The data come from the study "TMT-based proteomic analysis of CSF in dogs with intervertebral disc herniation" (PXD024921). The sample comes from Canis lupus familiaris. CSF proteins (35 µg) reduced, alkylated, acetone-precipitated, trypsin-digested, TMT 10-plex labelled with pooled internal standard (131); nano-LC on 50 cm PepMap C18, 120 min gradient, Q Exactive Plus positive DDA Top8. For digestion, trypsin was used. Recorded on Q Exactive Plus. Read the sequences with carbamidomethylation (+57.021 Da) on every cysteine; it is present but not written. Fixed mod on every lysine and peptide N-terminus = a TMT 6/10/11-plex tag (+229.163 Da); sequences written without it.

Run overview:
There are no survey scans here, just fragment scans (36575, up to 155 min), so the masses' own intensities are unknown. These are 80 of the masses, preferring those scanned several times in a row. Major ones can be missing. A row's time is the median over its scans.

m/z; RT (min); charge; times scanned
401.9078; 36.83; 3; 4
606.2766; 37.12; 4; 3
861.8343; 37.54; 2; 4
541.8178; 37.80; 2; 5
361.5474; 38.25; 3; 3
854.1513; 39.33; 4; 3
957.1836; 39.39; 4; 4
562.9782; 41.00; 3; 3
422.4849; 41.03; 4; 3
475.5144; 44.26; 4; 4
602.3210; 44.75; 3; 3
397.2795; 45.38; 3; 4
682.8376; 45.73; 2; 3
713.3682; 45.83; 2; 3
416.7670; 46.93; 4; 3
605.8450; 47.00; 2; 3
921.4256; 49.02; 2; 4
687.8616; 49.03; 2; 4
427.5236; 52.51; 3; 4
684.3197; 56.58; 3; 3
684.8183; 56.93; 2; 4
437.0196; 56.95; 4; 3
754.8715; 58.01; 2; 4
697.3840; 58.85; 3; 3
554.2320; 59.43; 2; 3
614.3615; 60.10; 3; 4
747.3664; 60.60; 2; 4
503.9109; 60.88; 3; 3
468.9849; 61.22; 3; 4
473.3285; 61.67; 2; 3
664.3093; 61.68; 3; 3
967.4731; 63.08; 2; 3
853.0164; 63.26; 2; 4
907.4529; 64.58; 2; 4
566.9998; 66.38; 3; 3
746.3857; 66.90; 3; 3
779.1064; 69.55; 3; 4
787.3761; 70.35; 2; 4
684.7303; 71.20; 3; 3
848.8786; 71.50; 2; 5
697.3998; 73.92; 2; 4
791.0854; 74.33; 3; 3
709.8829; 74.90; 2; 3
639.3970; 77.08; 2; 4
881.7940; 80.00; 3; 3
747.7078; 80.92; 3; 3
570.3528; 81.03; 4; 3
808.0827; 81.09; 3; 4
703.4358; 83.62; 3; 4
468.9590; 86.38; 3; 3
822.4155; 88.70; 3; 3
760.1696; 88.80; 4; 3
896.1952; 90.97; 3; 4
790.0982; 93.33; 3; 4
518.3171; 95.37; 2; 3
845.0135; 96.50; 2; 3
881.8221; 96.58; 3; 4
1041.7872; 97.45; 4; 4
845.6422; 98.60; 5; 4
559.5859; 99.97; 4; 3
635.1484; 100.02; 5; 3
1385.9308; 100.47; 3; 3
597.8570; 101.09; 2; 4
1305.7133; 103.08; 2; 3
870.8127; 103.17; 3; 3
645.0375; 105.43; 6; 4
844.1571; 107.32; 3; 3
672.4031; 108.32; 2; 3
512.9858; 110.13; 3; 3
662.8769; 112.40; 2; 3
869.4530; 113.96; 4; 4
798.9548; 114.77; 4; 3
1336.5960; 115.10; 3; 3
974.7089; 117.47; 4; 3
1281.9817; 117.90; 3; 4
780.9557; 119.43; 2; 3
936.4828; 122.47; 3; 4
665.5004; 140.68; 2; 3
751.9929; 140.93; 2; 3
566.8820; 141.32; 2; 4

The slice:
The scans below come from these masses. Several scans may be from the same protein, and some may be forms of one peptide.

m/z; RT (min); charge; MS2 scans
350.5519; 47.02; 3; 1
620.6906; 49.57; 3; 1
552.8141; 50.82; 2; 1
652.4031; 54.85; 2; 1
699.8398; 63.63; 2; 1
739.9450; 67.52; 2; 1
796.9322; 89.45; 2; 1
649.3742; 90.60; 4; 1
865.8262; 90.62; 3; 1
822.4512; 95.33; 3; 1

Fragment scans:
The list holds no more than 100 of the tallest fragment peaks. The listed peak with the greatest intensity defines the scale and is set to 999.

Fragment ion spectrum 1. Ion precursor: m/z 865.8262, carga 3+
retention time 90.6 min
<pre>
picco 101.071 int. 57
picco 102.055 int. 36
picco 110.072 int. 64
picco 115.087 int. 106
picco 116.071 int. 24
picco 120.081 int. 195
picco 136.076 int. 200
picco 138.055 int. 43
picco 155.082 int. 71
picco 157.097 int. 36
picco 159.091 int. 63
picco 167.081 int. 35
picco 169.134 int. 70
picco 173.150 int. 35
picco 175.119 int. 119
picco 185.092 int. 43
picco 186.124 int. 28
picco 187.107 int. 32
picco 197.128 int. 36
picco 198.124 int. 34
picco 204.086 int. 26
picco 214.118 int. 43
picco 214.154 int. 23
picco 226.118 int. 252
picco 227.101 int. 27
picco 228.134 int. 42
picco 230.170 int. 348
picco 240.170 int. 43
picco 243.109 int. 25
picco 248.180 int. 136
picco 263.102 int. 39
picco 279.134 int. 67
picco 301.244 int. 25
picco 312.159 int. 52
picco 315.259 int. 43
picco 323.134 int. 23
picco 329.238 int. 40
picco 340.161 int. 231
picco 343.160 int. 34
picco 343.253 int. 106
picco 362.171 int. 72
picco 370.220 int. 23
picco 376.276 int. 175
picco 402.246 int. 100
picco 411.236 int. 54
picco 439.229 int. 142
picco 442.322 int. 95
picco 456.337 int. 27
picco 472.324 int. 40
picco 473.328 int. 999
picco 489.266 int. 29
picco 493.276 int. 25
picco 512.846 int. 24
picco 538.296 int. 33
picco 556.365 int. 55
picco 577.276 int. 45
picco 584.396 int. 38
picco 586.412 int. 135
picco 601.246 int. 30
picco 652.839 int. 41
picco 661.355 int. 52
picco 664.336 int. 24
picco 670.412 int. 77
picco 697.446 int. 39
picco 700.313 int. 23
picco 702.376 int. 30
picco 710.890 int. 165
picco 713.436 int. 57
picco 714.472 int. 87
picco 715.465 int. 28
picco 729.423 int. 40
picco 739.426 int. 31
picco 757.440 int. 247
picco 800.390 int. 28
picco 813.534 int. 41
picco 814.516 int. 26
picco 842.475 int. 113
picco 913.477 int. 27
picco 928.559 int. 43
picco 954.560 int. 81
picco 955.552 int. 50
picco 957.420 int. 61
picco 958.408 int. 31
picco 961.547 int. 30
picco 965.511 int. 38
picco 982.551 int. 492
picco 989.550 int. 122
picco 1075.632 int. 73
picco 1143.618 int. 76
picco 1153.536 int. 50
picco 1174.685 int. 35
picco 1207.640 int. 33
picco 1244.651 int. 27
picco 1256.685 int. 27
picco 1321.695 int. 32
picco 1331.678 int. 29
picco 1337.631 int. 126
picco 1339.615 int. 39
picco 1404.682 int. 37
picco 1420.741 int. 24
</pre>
Match: LVNNSPQPQNVVFDVQIPK picked at isotope +1
Assignment confidence: firm, 99%
Protein: Inter-alpha-trypsin inhibitor heavy chain 2 (ITIH2, A0A8C0LRI0)
Fragment ions:
imm(Q): 101.07
imm(F): 120.08
cleaved tag: 230.17
a1: 315.26
internal PQN: 340.16
internal DVQ: 343.16
b1: 343.25
internal VFD: 362.17
y1: 376.28
internal PQNV: 439.23
b2: 442.32
y2: 473.33
internal PQNVV: 538.30
b3: 556.37
y3: 586.41
internal PQPQNV: 664.34
b4: 670.41
y4-NH3: 697.45
y4: 714.47
b5-H2O: 739.43
b5: 757.44
y5: 813.53
y6: 928.56
a7: 954.56
b7: 982.55
y7: 1075.63
b10: 1321.70

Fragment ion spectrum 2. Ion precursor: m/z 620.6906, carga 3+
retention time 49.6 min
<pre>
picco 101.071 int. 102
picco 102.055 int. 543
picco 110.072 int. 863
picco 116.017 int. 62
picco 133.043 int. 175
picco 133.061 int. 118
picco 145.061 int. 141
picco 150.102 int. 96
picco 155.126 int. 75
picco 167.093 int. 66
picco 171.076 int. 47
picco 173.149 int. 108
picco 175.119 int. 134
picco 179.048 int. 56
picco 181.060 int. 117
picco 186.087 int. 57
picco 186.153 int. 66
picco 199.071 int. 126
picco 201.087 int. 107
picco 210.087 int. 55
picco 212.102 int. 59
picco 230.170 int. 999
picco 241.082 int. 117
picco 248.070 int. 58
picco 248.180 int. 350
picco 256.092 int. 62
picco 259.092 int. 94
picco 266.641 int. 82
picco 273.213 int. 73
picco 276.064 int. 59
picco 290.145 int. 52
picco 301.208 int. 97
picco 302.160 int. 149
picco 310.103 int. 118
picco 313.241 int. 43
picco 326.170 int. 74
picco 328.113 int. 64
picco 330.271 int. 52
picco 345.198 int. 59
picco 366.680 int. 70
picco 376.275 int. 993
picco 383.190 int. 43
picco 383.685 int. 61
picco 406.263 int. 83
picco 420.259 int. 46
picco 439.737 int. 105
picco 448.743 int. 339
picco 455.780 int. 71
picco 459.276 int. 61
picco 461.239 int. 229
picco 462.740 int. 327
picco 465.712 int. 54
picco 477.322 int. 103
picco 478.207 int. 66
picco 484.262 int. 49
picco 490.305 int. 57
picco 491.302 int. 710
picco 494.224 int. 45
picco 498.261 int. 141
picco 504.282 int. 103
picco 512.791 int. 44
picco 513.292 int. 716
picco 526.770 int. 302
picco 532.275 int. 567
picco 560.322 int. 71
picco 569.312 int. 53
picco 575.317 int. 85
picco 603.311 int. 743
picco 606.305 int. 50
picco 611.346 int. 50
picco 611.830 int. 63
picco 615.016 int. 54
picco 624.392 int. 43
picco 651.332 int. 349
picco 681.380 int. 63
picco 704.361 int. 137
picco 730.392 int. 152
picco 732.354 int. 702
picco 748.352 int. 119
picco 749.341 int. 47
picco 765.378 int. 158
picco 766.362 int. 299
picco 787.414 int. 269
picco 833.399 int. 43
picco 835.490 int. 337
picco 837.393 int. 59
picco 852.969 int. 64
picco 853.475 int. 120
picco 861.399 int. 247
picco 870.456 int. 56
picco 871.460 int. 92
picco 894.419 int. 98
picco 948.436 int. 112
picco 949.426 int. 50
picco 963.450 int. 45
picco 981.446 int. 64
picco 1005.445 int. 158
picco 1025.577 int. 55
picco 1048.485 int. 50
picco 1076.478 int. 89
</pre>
Match: DKHADPNFTK
Assignment confidence: firm, 99%
Protein: Inter-alpha-trypsin inhibitor heavy chain 2 (ITIH2, A0A8C0LRI0)
Fragment ions:
imm(H): 110.07
cleaved tag: 230.17
b1: 345.20
y1: 376.28
b3^2: 420.26
b4^2: 455.78
y2: 477.32
b5-H2O^2: 504.28
b5^2: 513.29
prec-NH3^3: 615.02
y3: 624.39
y5: 835.49
b5: 1025.58

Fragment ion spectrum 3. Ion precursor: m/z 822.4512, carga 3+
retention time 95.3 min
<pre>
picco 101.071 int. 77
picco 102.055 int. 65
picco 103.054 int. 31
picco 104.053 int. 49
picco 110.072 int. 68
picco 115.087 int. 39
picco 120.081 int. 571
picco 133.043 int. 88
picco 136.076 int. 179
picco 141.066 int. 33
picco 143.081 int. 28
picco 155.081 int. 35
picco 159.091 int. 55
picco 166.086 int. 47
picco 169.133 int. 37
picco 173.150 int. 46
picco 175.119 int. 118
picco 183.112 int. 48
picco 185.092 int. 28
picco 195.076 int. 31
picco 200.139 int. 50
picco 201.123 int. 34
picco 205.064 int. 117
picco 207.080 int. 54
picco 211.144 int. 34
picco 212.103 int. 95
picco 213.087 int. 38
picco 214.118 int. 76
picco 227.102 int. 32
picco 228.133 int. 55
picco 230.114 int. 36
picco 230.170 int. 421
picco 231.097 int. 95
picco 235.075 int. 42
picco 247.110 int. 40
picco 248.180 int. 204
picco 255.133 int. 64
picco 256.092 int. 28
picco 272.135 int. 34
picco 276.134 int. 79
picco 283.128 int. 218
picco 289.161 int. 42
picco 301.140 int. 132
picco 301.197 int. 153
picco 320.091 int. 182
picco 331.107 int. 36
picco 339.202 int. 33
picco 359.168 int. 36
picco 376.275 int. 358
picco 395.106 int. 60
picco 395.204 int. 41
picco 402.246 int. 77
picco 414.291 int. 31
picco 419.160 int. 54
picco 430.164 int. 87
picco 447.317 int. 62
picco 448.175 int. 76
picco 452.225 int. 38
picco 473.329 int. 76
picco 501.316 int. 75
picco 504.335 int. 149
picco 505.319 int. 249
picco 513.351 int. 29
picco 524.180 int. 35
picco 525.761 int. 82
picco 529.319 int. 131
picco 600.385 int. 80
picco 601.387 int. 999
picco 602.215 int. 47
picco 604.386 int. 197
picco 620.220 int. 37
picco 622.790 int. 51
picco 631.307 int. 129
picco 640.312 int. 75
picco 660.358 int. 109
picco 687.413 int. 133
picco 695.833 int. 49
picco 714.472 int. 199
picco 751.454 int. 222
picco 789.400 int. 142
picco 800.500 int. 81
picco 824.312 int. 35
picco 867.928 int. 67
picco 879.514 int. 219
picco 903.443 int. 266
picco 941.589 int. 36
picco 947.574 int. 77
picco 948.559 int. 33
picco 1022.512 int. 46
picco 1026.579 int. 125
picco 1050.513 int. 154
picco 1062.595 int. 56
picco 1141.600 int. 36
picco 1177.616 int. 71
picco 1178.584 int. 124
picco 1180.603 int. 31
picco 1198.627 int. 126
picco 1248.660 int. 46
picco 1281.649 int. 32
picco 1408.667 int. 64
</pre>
Match: ALDMENFQTEVNILP(ox)GAK picked at isotope +1
Assignment confidence: fair, 70%
Protein: Inter-alpha-trypsin inhibitor heavy chain 2 (ITIH2, A0A8C0LRI0), if the peptide is right
Fragment ions:
imm(Q): 101.07
imm(E): 102.06
imm(M): 104.05
imm(F): 120.08
cleaved tag: 230.17
y1: 376.28
b2: 414.29
y2: 447.32
y3: 504.34
b3: 529.32
b4: 660.36
b5: 789.40
b6: 903.44
a7: 1022.51
b7: 1050.51
b8: 1178.58
b10: 1408.67

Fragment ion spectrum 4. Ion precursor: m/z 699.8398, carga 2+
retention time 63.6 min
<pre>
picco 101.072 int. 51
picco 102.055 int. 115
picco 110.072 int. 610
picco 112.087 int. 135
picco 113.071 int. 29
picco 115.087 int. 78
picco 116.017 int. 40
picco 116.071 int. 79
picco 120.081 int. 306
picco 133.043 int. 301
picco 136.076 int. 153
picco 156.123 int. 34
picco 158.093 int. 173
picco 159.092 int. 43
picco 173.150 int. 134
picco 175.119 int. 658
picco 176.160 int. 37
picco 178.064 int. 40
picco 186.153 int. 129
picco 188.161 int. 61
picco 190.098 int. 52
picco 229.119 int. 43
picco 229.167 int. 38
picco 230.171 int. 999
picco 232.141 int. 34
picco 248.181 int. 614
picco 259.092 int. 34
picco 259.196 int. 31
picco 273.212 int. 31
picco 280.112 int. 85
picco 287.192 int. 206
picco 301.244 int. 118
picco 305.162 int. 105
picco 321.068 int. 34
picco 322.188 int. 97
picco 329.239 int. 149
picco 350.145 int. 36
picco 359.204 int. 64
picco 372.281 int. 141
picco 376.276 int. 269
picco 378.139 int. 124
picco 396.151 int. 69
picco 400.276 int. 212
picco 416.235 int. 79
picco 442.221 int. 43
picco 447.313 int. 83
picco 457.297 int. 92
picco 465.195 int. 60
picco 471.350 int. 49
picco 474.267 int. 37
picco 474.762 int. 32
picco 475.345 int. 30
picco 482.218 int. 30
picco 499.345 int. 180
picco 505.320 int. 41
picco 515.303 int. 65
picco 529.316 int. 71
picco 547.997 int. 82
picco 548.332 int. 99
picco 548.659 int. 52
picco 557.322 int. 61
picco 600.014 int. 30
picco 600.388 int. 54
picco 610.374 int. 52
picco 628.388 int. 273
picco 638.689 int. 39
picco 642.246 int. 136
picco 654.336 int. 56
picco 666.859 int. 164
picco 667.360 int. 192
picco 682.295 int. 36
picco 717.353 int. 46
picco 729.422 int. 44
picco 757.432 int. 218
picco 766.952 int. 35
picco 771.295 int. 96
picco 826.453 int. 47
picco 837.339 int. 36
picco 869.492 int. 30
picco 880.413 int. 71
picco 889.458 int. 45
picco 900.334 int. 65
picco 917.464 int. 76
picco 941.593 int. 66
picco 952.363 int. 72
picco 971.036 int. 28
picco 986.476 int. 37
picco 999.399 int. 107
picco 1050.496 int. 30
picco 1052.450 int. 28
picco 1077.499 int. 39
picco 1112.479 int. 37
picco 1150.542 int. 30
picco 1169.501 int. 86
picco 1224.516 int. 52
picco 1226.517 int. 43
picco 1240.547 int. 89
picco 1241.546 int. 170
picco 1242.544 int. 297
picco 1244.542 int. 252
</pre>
Match: GIVEECCFR
Assignment confidence: firm, 99%
Protein: Insulin-like growth factor 2 (IGF2, A0A8C0TRR4)
Fragment ions:
imm(E): 102.06
imm(R-NH3): 112.09
imm(F): 120.08
imm(C(cam)): 133.04
y1-NH3: 158.09
y1: 175.12
cleaved tag: 230.17
a1: 259.20
b1: 287.19
y2-NH3: 305.16
y2: 322.19
a2: 372.28
b2: 400.28
y3-NH3: 465.20
a3: 471.35
y3: 482.22
b3: 499.35
b4-H2O: 610.37
b4: 628.39
y4: 642.25
b5: 757.43
y5: 771.30
y6: 900.33
b6: 917.46
y7: 999.40
b7: 1077.50
y8: 1112.48

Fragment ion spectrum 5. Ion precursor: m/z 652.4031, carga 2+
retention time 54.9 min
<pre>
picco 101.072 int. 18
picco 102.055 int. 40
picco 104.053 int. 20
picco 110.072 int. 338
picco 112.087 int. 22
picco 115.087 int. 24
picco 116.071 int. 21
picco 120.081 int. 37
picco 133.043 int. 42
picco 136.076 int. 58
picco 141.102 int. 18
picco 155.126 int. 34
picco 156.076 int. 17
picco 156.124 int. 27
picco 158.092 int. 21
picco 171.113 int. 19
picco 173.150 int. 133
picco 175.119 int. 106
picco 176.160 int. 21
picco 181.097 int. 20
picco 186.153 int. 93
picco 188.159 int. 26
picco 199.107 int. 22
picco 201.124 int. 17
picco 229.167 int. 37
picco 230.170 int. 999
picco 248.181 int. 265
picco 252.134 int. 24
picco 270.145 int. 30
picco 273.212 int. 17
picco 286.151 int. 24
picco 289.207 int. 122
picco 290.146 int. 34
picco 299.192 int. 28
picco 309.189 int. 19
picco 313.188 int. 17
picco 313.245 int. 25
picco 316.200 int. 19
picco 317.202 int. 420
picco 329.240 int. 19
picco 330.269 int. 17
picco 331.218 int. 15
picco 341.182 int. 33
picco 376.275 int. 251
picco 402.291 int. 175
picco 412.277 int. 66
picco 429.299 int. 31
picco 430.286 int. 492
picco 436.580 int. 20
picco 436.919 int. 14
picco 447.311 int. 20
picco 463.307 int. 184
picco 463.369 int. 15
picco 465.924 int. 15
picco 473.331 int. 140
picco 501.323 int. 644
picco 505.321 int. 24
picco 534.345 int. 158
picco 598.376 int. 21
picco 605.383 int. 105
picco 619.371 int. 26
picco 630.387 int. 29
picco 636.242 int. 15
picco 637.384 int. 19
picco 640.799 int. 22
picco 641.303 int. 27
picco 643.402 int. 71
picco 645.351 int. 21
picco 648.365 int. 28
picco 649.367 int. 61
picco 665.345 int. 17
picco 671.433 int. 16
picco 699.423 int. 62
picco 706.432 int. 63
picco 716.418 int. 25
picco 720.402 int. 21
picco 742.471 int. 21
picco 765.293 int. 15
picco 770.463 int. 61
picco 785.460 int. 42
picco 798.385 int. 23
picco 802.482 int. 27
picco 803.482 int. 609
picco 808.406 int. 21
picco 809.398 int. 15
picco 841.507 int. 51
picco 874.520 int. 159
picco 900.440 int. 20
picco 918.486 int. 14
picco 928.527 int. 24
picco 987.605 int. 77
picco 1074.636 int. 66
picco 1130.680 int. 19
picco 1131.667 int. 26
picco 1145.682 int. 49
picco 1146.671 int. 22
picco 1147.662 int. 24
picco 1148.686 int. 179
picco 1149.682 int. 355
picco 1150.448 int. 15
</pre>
Match: SLAPTAASK
Assignment confidence: firm, 99%
Protein: Inter-alpha-trypsin inhibitor heavy chain 2 (ITIH2, A0A8C0LRI0)
Fragment ions:
internal PT-CO: 171.11
internal PT-H2O: 181.10
internal PT: 199.11
cleaved tag: 230.17
internal APT-H2O: 252.13
internal APT: 270.15
a1: 289.21
b1: 317.20
internal APTA: 341.18
y1: 376.28
a2: 402.29
b2-H2O: 412.28
b2: 430.29
y2: 463.31
a3: 473.33
b3: 501.32
y3: 534.35
b4: 598.38
y4: 605.38
prec-H2O^2: 643.40
a5: 671.43
b5: 699.42
y5: 706.43
a6: 742.47
b6: 770.46
y6: 803.48
y7: 874.52
b8: 928.53
y8: 987.61

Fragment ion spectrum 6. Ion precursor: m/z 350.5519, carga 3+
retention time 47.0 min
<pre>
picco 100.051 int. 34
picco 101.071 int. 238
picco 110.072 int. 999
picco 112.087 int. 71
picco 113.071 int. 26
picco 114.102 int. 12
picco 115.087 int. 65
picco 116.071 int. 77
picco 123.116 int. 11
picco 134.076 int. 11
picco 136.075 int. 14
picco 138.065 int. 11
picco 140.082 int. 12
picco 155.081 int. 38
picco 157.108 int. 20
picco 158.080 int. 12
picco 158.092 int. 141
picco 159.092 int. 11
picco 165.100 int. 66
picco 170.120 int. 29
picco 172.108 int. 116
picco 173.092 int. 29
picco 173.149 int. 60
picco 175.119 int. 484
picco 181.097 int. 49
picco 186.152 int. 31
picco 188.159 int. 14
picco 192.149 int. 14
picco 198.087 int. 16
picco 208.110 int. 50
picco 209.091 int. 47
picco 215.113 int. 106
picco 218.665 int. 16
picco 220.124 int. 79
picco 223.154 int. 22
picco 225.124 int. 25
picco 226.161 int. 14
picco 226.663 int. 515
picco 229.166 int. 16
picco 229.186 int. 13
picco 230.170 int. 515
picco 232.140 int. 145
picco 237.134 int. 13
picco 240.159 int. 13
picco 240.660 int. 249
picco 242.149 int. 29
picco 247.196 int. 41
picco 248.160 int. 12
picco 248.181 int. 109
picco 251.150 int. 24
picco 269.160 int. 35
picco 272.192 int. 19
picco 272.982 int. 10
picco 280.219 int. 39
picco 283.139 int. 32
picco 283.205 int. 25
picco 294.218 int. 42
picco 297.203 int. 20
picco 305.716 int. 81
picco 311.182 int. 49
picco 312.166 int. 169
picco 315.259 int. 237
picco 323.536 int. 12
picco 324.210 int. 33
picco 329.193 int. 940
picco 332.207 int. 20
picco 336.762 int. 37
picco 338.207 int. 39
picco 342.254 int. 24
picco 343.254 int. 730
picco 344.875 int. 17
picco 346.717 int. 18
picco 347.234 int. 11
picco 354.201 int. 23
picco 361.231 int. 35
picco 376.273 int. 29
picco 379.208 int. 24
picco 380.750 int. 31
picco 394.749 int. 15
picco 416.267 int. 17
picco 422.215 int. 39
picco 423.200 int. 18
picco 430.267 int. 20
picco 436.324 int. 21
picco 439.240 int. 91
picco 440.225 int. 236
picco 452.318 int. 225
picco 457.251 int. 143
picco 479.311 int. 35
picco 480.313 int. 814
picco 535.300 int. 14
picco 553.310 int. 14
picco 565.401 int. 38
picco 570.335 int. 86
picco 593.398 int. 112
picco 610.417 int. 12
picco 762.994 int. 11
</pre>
Match: LHLQPGR
Assignment confidence: firm, 99%
Protein: Inter-alpha-trypsin inhibitor heavy chain 2 (ITIH2, A0A8C0LRI0)
Fragment ions:
imm(Q): 101.07
imm(H): 110.07
imm(R-NH3): 112.09
internal PG: 155.08
y1-H2O: 157.11
y1-NH3: 158.09
y3^2: 165.10
y1: 175.12
y2-NH3: 215.11
internal HL-CO: 223.15
cleaved tag: 230.17
y2: 232.14
b2^2: 240.66
internal LQ: 242.15
internal HL: 251.15
internal QPG: 283.14
b3^2: 297.20
y3-H2O: 311.18
y3-NH3: 312.17
a1: 315.26
y3: 329.19
b1: 343.25
prec-NH3^3: 344.88
y6^2: 354.20
b4^2: 361.23
internal HLQ: 379.21
y4-H2O: 439.24
y4-NH3: 440.23
a2: 452.32
y4: 457.25
b2: 480.31
y5-NH3: 553.31
a3: 565.40
y5: 570.34
b3: 593.40

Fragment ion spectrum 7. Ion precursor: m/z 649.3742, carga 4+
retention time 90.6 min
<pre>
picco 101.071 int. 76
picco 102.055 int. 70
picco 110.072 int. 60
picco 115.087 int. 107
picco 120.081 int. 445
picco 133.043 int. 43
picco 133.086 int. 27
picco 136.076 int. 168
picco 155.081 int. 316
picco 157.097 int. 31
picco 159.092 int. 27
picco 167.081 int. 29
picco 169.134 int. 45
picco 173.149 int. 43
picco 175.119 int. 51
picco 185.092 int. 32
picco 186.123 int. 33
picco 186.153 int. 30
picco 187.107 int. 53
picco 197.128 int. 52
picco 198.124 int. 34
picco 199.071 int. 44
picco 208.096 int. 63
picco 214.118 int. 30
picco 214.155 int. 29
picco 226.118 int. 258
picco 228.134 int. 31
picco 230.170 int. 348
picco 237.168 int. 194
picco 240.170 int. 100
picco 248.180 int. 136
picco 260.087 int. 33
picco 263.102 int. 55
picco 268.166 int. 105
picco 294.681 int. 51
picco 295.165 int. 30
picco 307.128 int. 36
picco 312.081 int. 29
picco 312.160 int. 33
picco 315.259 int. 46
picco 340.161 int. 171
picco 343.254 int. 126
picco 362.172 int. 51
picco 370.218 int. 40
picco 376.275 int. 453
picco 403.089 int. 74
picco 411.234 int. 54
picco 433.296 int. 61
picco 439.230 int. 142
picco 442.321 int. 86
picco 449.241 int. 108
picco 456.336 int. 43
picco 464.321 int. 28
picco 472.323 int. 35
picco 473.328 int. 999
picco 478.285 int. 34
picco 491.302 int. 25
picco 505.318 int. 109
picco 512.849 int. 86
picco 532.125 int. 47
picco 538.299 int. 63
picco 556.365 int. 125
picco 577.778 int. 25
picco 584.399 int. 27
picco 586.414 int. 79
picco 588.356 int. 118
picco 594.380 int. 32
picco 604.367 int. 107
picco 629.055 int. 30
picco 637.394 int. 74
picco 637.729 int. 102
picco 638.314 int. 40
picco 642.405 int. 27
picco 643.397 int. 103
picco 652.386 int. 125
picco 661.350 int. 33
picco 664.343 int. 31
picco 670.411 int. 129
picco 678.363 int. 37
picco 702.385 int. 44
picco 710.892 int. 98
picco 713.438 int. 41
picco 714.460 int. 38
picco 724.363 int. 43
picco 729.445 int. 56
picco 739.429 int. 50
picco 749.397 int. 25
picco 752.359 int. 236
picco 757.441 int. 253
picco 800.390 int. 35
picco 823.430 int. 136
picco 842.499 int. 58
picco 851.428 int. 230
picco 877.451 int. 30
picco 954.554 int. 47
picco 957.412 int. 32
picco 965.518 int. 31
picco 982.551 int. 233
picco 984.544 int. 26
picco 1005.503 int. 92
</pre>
Match: LVNNSPQPQNVVFDVQIPK
Assignment confidence: firm, 99%
Protein: Inter-alpha-trypsin inhibitor heavy chain 2 (ITIH2, A0A8C0LRI0)
Fragment ions:
imm(Q): 101.07
imm(F): 120.08
cleaved tag: 230.17
y2^2: 237.17
a1: 315.26
internal PQN: 340.16
b1: 343.25
internal VFD: 362.17
y1: 376.28
internal PQNV: 439.23
b2: 442.32
y2: 473.33
internal PQNVV: 538.30
b3: 556.37
y3: 586.41
y9^2: 637.39
internal PQPQNV: 664.34
b4: 670.41
a5: 729.45
b5-H2O: 739.43
b5: 757.44
a7: 954.55
b7-NH3: 965.52
b7: 982.55

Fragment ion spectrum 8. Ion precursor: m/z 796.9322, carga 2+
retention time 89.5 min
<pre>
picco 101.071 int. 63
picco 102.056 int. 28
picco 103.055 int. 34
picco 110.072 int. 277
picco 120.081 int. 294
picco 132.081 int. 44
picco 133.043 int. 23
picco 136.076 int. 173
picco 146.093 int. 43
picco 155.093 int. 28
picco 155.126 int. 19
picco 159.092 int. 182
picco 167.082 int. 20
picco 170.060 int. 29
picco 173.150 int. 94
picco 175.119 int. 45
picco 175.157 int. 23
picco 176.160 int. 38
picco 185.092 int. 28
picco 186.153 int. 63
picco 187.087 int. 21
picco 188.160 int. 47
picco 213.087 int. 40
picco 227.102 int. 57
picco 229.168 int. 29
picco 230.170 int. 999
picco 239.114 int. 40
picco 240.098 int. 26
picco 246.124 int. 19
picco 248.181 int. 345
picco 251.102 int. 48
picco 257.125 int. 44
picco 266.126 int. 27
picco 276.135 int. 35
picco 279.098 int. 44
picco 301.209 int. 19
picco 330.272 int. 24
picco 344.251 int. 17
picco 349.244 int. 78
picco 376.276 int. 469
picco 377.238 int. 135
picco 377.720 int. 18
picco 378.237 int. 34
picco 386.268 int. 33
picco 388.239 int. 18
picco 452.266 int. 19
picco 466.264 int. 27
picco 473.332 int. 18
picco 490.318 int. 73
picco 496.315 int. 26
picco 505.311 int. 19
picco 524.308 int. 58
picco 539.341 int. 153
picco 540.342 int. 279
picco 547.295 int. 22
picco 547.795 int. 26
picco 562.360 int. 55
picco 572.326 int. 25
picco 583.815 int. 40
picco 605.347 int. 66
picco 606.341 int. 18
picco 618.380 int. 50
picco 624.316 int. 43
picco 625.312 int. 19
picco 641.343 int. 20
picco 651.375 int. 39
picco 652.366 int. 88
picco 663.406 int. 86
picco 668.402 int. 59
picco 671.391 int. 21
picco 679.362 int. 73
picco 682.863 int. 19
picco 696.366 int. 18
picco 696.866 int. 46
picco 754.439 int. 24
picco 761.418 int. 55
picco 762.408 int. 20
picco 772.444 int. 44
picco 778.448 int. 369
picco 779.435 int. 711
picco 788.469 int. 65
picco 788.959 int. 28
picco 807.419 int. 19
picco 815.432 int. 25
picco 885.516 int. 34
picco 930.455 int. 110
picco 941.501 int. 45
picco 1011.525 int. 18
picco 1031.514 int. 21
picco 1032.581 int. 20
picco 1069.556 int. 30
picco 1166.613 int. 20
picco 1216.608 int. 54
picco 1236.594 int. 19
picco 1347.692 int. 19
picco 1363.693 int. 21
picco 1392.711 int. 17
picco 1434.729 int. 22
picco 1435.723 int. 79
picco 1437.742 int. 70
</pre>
Match: FFQYDTWK
Assignment confidence: firm, 99%
Protein: Insulin-like growth factor 2 (IGF2, A0A8C0TRR4)
Fragment ions:
imm(Q): 101.07
imm(F): 120.08
imm(Y): 136.08
imm(W): 159.09
cleaved tag: 230.17
a1: 349.24
y1: 376.28
b1: 377.24
a2: 496.32
b2: 524.31
y2: 562.36
b3: 652.37
y3: 663.41
y4-NH3: 761.42
b4: 815.43
b5: 930.46
y5: 941.50
b6: 1031.51
y6: 1069.56
y7: 1216.61

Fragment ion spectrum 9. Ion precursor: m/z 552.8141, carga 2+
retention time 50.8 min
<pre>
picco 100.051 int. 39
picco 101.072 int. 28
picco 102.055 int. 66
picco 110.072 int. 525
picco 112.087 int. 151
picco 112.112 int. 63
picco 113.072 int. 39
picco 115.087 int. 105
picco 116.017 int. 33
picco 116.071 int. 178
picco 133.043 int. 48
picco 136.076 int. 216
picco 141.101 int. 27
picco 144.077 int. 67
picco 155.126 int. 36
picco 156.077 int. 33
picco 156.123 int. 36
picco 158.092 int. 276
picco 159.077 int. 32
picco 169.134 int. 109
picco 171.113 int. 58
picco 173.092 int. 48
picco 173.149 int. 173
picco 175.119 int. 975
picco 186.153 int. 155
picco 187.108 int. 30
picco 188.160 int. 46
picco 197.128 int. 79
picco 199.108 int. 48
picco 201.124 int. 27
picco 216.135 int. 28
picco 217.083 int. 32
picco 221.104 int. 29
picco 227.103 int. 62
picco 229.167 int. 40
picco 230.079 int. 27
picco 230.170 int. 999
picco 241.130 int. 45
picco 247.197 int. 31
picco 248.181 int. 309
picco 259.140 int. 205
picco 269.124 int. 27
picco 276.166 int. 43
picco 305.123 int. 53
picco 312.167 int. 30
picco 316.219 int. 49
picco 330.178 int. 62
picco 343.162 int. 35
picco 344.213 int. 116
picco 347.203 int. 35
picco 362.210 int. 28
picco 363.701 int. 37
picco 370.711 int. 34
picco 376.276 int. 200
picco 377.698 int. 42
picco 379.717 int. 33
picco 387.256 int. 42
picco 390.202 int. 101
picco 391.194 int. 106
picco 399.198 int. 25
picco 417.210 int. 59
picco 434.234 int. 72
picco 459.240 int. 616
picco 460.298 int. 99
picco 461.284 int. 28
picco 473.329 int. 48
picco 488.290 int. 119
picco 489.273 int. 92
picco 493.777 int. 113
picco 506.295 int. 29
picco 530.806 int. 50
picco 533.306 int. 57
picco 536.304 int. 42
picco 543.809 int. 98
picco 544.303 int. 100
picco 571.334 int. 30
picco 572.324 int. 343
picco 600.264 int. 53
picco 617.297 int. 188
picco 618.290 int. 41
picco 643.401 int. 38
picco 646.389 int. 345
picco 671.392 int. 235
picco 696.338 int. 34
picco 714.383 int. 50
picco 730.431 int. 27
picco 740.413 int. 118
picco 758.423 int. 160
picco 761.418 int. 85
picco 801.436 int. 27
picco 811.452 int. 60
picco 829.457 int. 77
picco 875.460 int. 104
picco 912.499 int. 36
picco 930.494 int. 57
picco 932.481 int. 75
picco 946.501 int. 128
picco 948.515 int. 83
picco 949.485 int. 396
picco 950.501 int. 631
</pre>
Match: NDLVSATR
Assignment confidence: firm, 99%
Protein: Inter-alpha-trypsin inhibitor heavy chain 2 (ITIH2, A0A8C0LRI0)
Fragment ions:
imm(R-NH3): 112.09
y1-NH3: 158.09
y1: 175.12
cleaved tag: 230.17
y2-NH3: 259.14
y2: 276.17
a1: 316.22
y3-NH3: 330.18
b1: 344.21
y3: 347.20
y4-NH3: 417.21
y4: 434.23
b2: 459.24
y5: 533.31
prec-H2O^2: 543.81
prec-NH3^2: 544.30
b3: 572.32
a4: 643.40
y6: 646.39
b4: 671.39
a5: 730.43
b5-H2O: 740.41
b5: 758.42
y7: 761.42
b6-H2O: 811.45
b6: 829.46
b7-H2O: 912.50

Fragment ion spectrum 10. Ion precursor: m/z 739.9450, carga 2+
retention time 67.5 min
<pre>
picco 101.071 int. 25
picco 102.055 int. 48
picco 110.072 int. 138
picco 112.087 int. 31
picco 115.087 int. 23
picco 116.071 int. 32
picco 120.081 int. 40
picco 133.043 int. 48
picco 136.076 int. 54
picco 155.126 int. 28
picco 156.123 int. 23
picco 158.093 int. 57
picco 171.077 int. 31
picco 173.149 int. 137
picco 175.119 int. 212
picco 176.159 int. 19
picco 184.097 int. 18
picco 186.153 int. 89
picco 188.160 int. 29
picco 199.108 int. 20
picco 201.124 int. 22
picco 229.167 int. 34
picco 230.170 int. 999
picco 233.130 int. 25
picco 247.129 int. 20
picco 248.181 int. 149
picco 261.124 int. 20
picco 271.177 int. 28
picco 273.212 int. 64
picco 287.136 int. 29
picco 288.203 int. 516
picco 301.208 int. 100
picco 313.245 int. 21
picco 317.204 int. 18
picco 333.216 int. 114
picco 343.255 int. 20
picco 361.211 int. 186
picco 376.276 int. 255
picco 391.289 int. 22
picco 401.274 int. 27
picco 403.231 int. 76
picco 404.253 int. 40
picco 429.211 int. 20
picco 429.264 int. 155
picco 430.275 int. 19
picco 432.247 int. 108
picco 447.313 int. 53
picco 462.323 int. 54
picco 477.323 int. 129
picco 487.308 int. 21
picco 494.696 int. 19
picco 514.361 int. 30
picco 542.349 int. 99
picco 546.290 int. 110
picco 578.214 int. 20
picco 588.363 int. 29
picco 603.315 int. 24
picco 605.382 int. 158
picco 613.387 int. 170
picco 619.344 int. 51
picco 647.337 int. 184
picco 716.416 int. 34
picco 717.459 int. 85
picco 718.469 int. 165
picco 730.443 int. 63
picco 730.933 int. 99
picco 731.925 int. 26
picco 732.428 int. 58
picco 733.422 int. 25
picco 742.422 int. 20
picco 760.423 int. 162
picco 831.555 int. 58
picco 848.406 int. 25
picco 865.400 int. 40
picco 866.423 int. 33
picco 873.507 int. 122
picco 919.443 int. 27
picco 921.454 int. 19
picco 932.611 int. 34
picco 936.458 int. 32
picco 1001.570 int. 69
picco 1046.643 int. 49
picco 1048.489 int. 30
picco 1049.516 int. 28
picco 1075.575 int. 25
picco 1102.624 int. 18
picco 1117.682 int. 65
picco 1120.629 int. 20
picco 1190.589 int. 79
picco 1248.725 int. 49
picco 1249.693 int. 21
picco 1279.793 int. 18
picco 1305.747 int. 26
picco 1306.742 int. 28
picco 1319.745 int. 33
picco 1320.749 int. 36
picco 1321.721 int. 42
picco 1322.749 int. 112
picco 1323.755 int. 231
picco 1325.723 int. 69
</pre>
Match: MANTIIQTK picked at isotope +1
Assignment confidence: firm, 99%
Protein: Inter-alpha-trypsin inhibitor heavy chain 2 (ITIH2, A0A8C0LRI0)
Fragment ions:
imm(Q): 101.07
cleaved tag: 230.17
internal ANT: 287.14
a1: 333.22
b1: 361.21
y1: 376.28
a2: 404.25
b2: 432.25
y2: 477.32
b3: 546.29
y3-NH3: 588.36
y3: 605.38
a4: 619.34
b4: 647.34
y4: 718.47
prec-H2O^2: 730.44
prec-NH3^2: 730.93
a5: 732.43
b5: 760.42
y5: 831.56
b6: 873.51
b7: 1001.57
y7: 1046.64
b8: 1102.62
y8: 1117.68

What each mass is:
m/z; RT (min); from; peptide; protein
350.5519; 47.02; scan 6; LHLQPGR; ITIH2
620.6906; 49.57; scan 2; DKHADPNFTK; ITIH2
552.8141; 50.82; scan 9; NDLVSATR; ITIH2
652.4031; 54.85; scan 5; SLAPTAASK; ITIH2
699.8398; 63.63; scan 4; GIVEECCFR; IGF2
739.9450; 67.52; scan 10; MANTIIQTK picked at isotope +1; ITIH2
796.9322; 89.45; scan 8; FFQYDTWK; IGF2
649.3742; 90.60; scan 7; LVNNSPQPQNVVFDVQIPK; ITIH2
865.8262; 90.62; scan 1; LVNNSPQPQNVVFDVQIPK picked at isotope +1; ITIH2
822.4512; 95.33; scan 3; ALDMENFQTEVNILP(ox)GAK picked at isotope +1 (uncertain); ITIH2, if the peptide is right

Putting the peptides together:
- Scans 1, 2, 5, 6, 7, 9 and 10: 6 peptides of Inter-alpha-trypsin inhibitor heavy chain 2 (ITIH2, A0A8C0LRI0). These scans cover residues 85-112, 198-204, 360-367, 572-581 and 597-605 of its 946 residues. Scan 3 may belong here too.
- Scans 4 and 8: 2 peptides of Insulin-like growth factor 2 (IGF2, A0A8C0TRR4). These scans cover residues 402-410 and 450-457 of its 542 residues.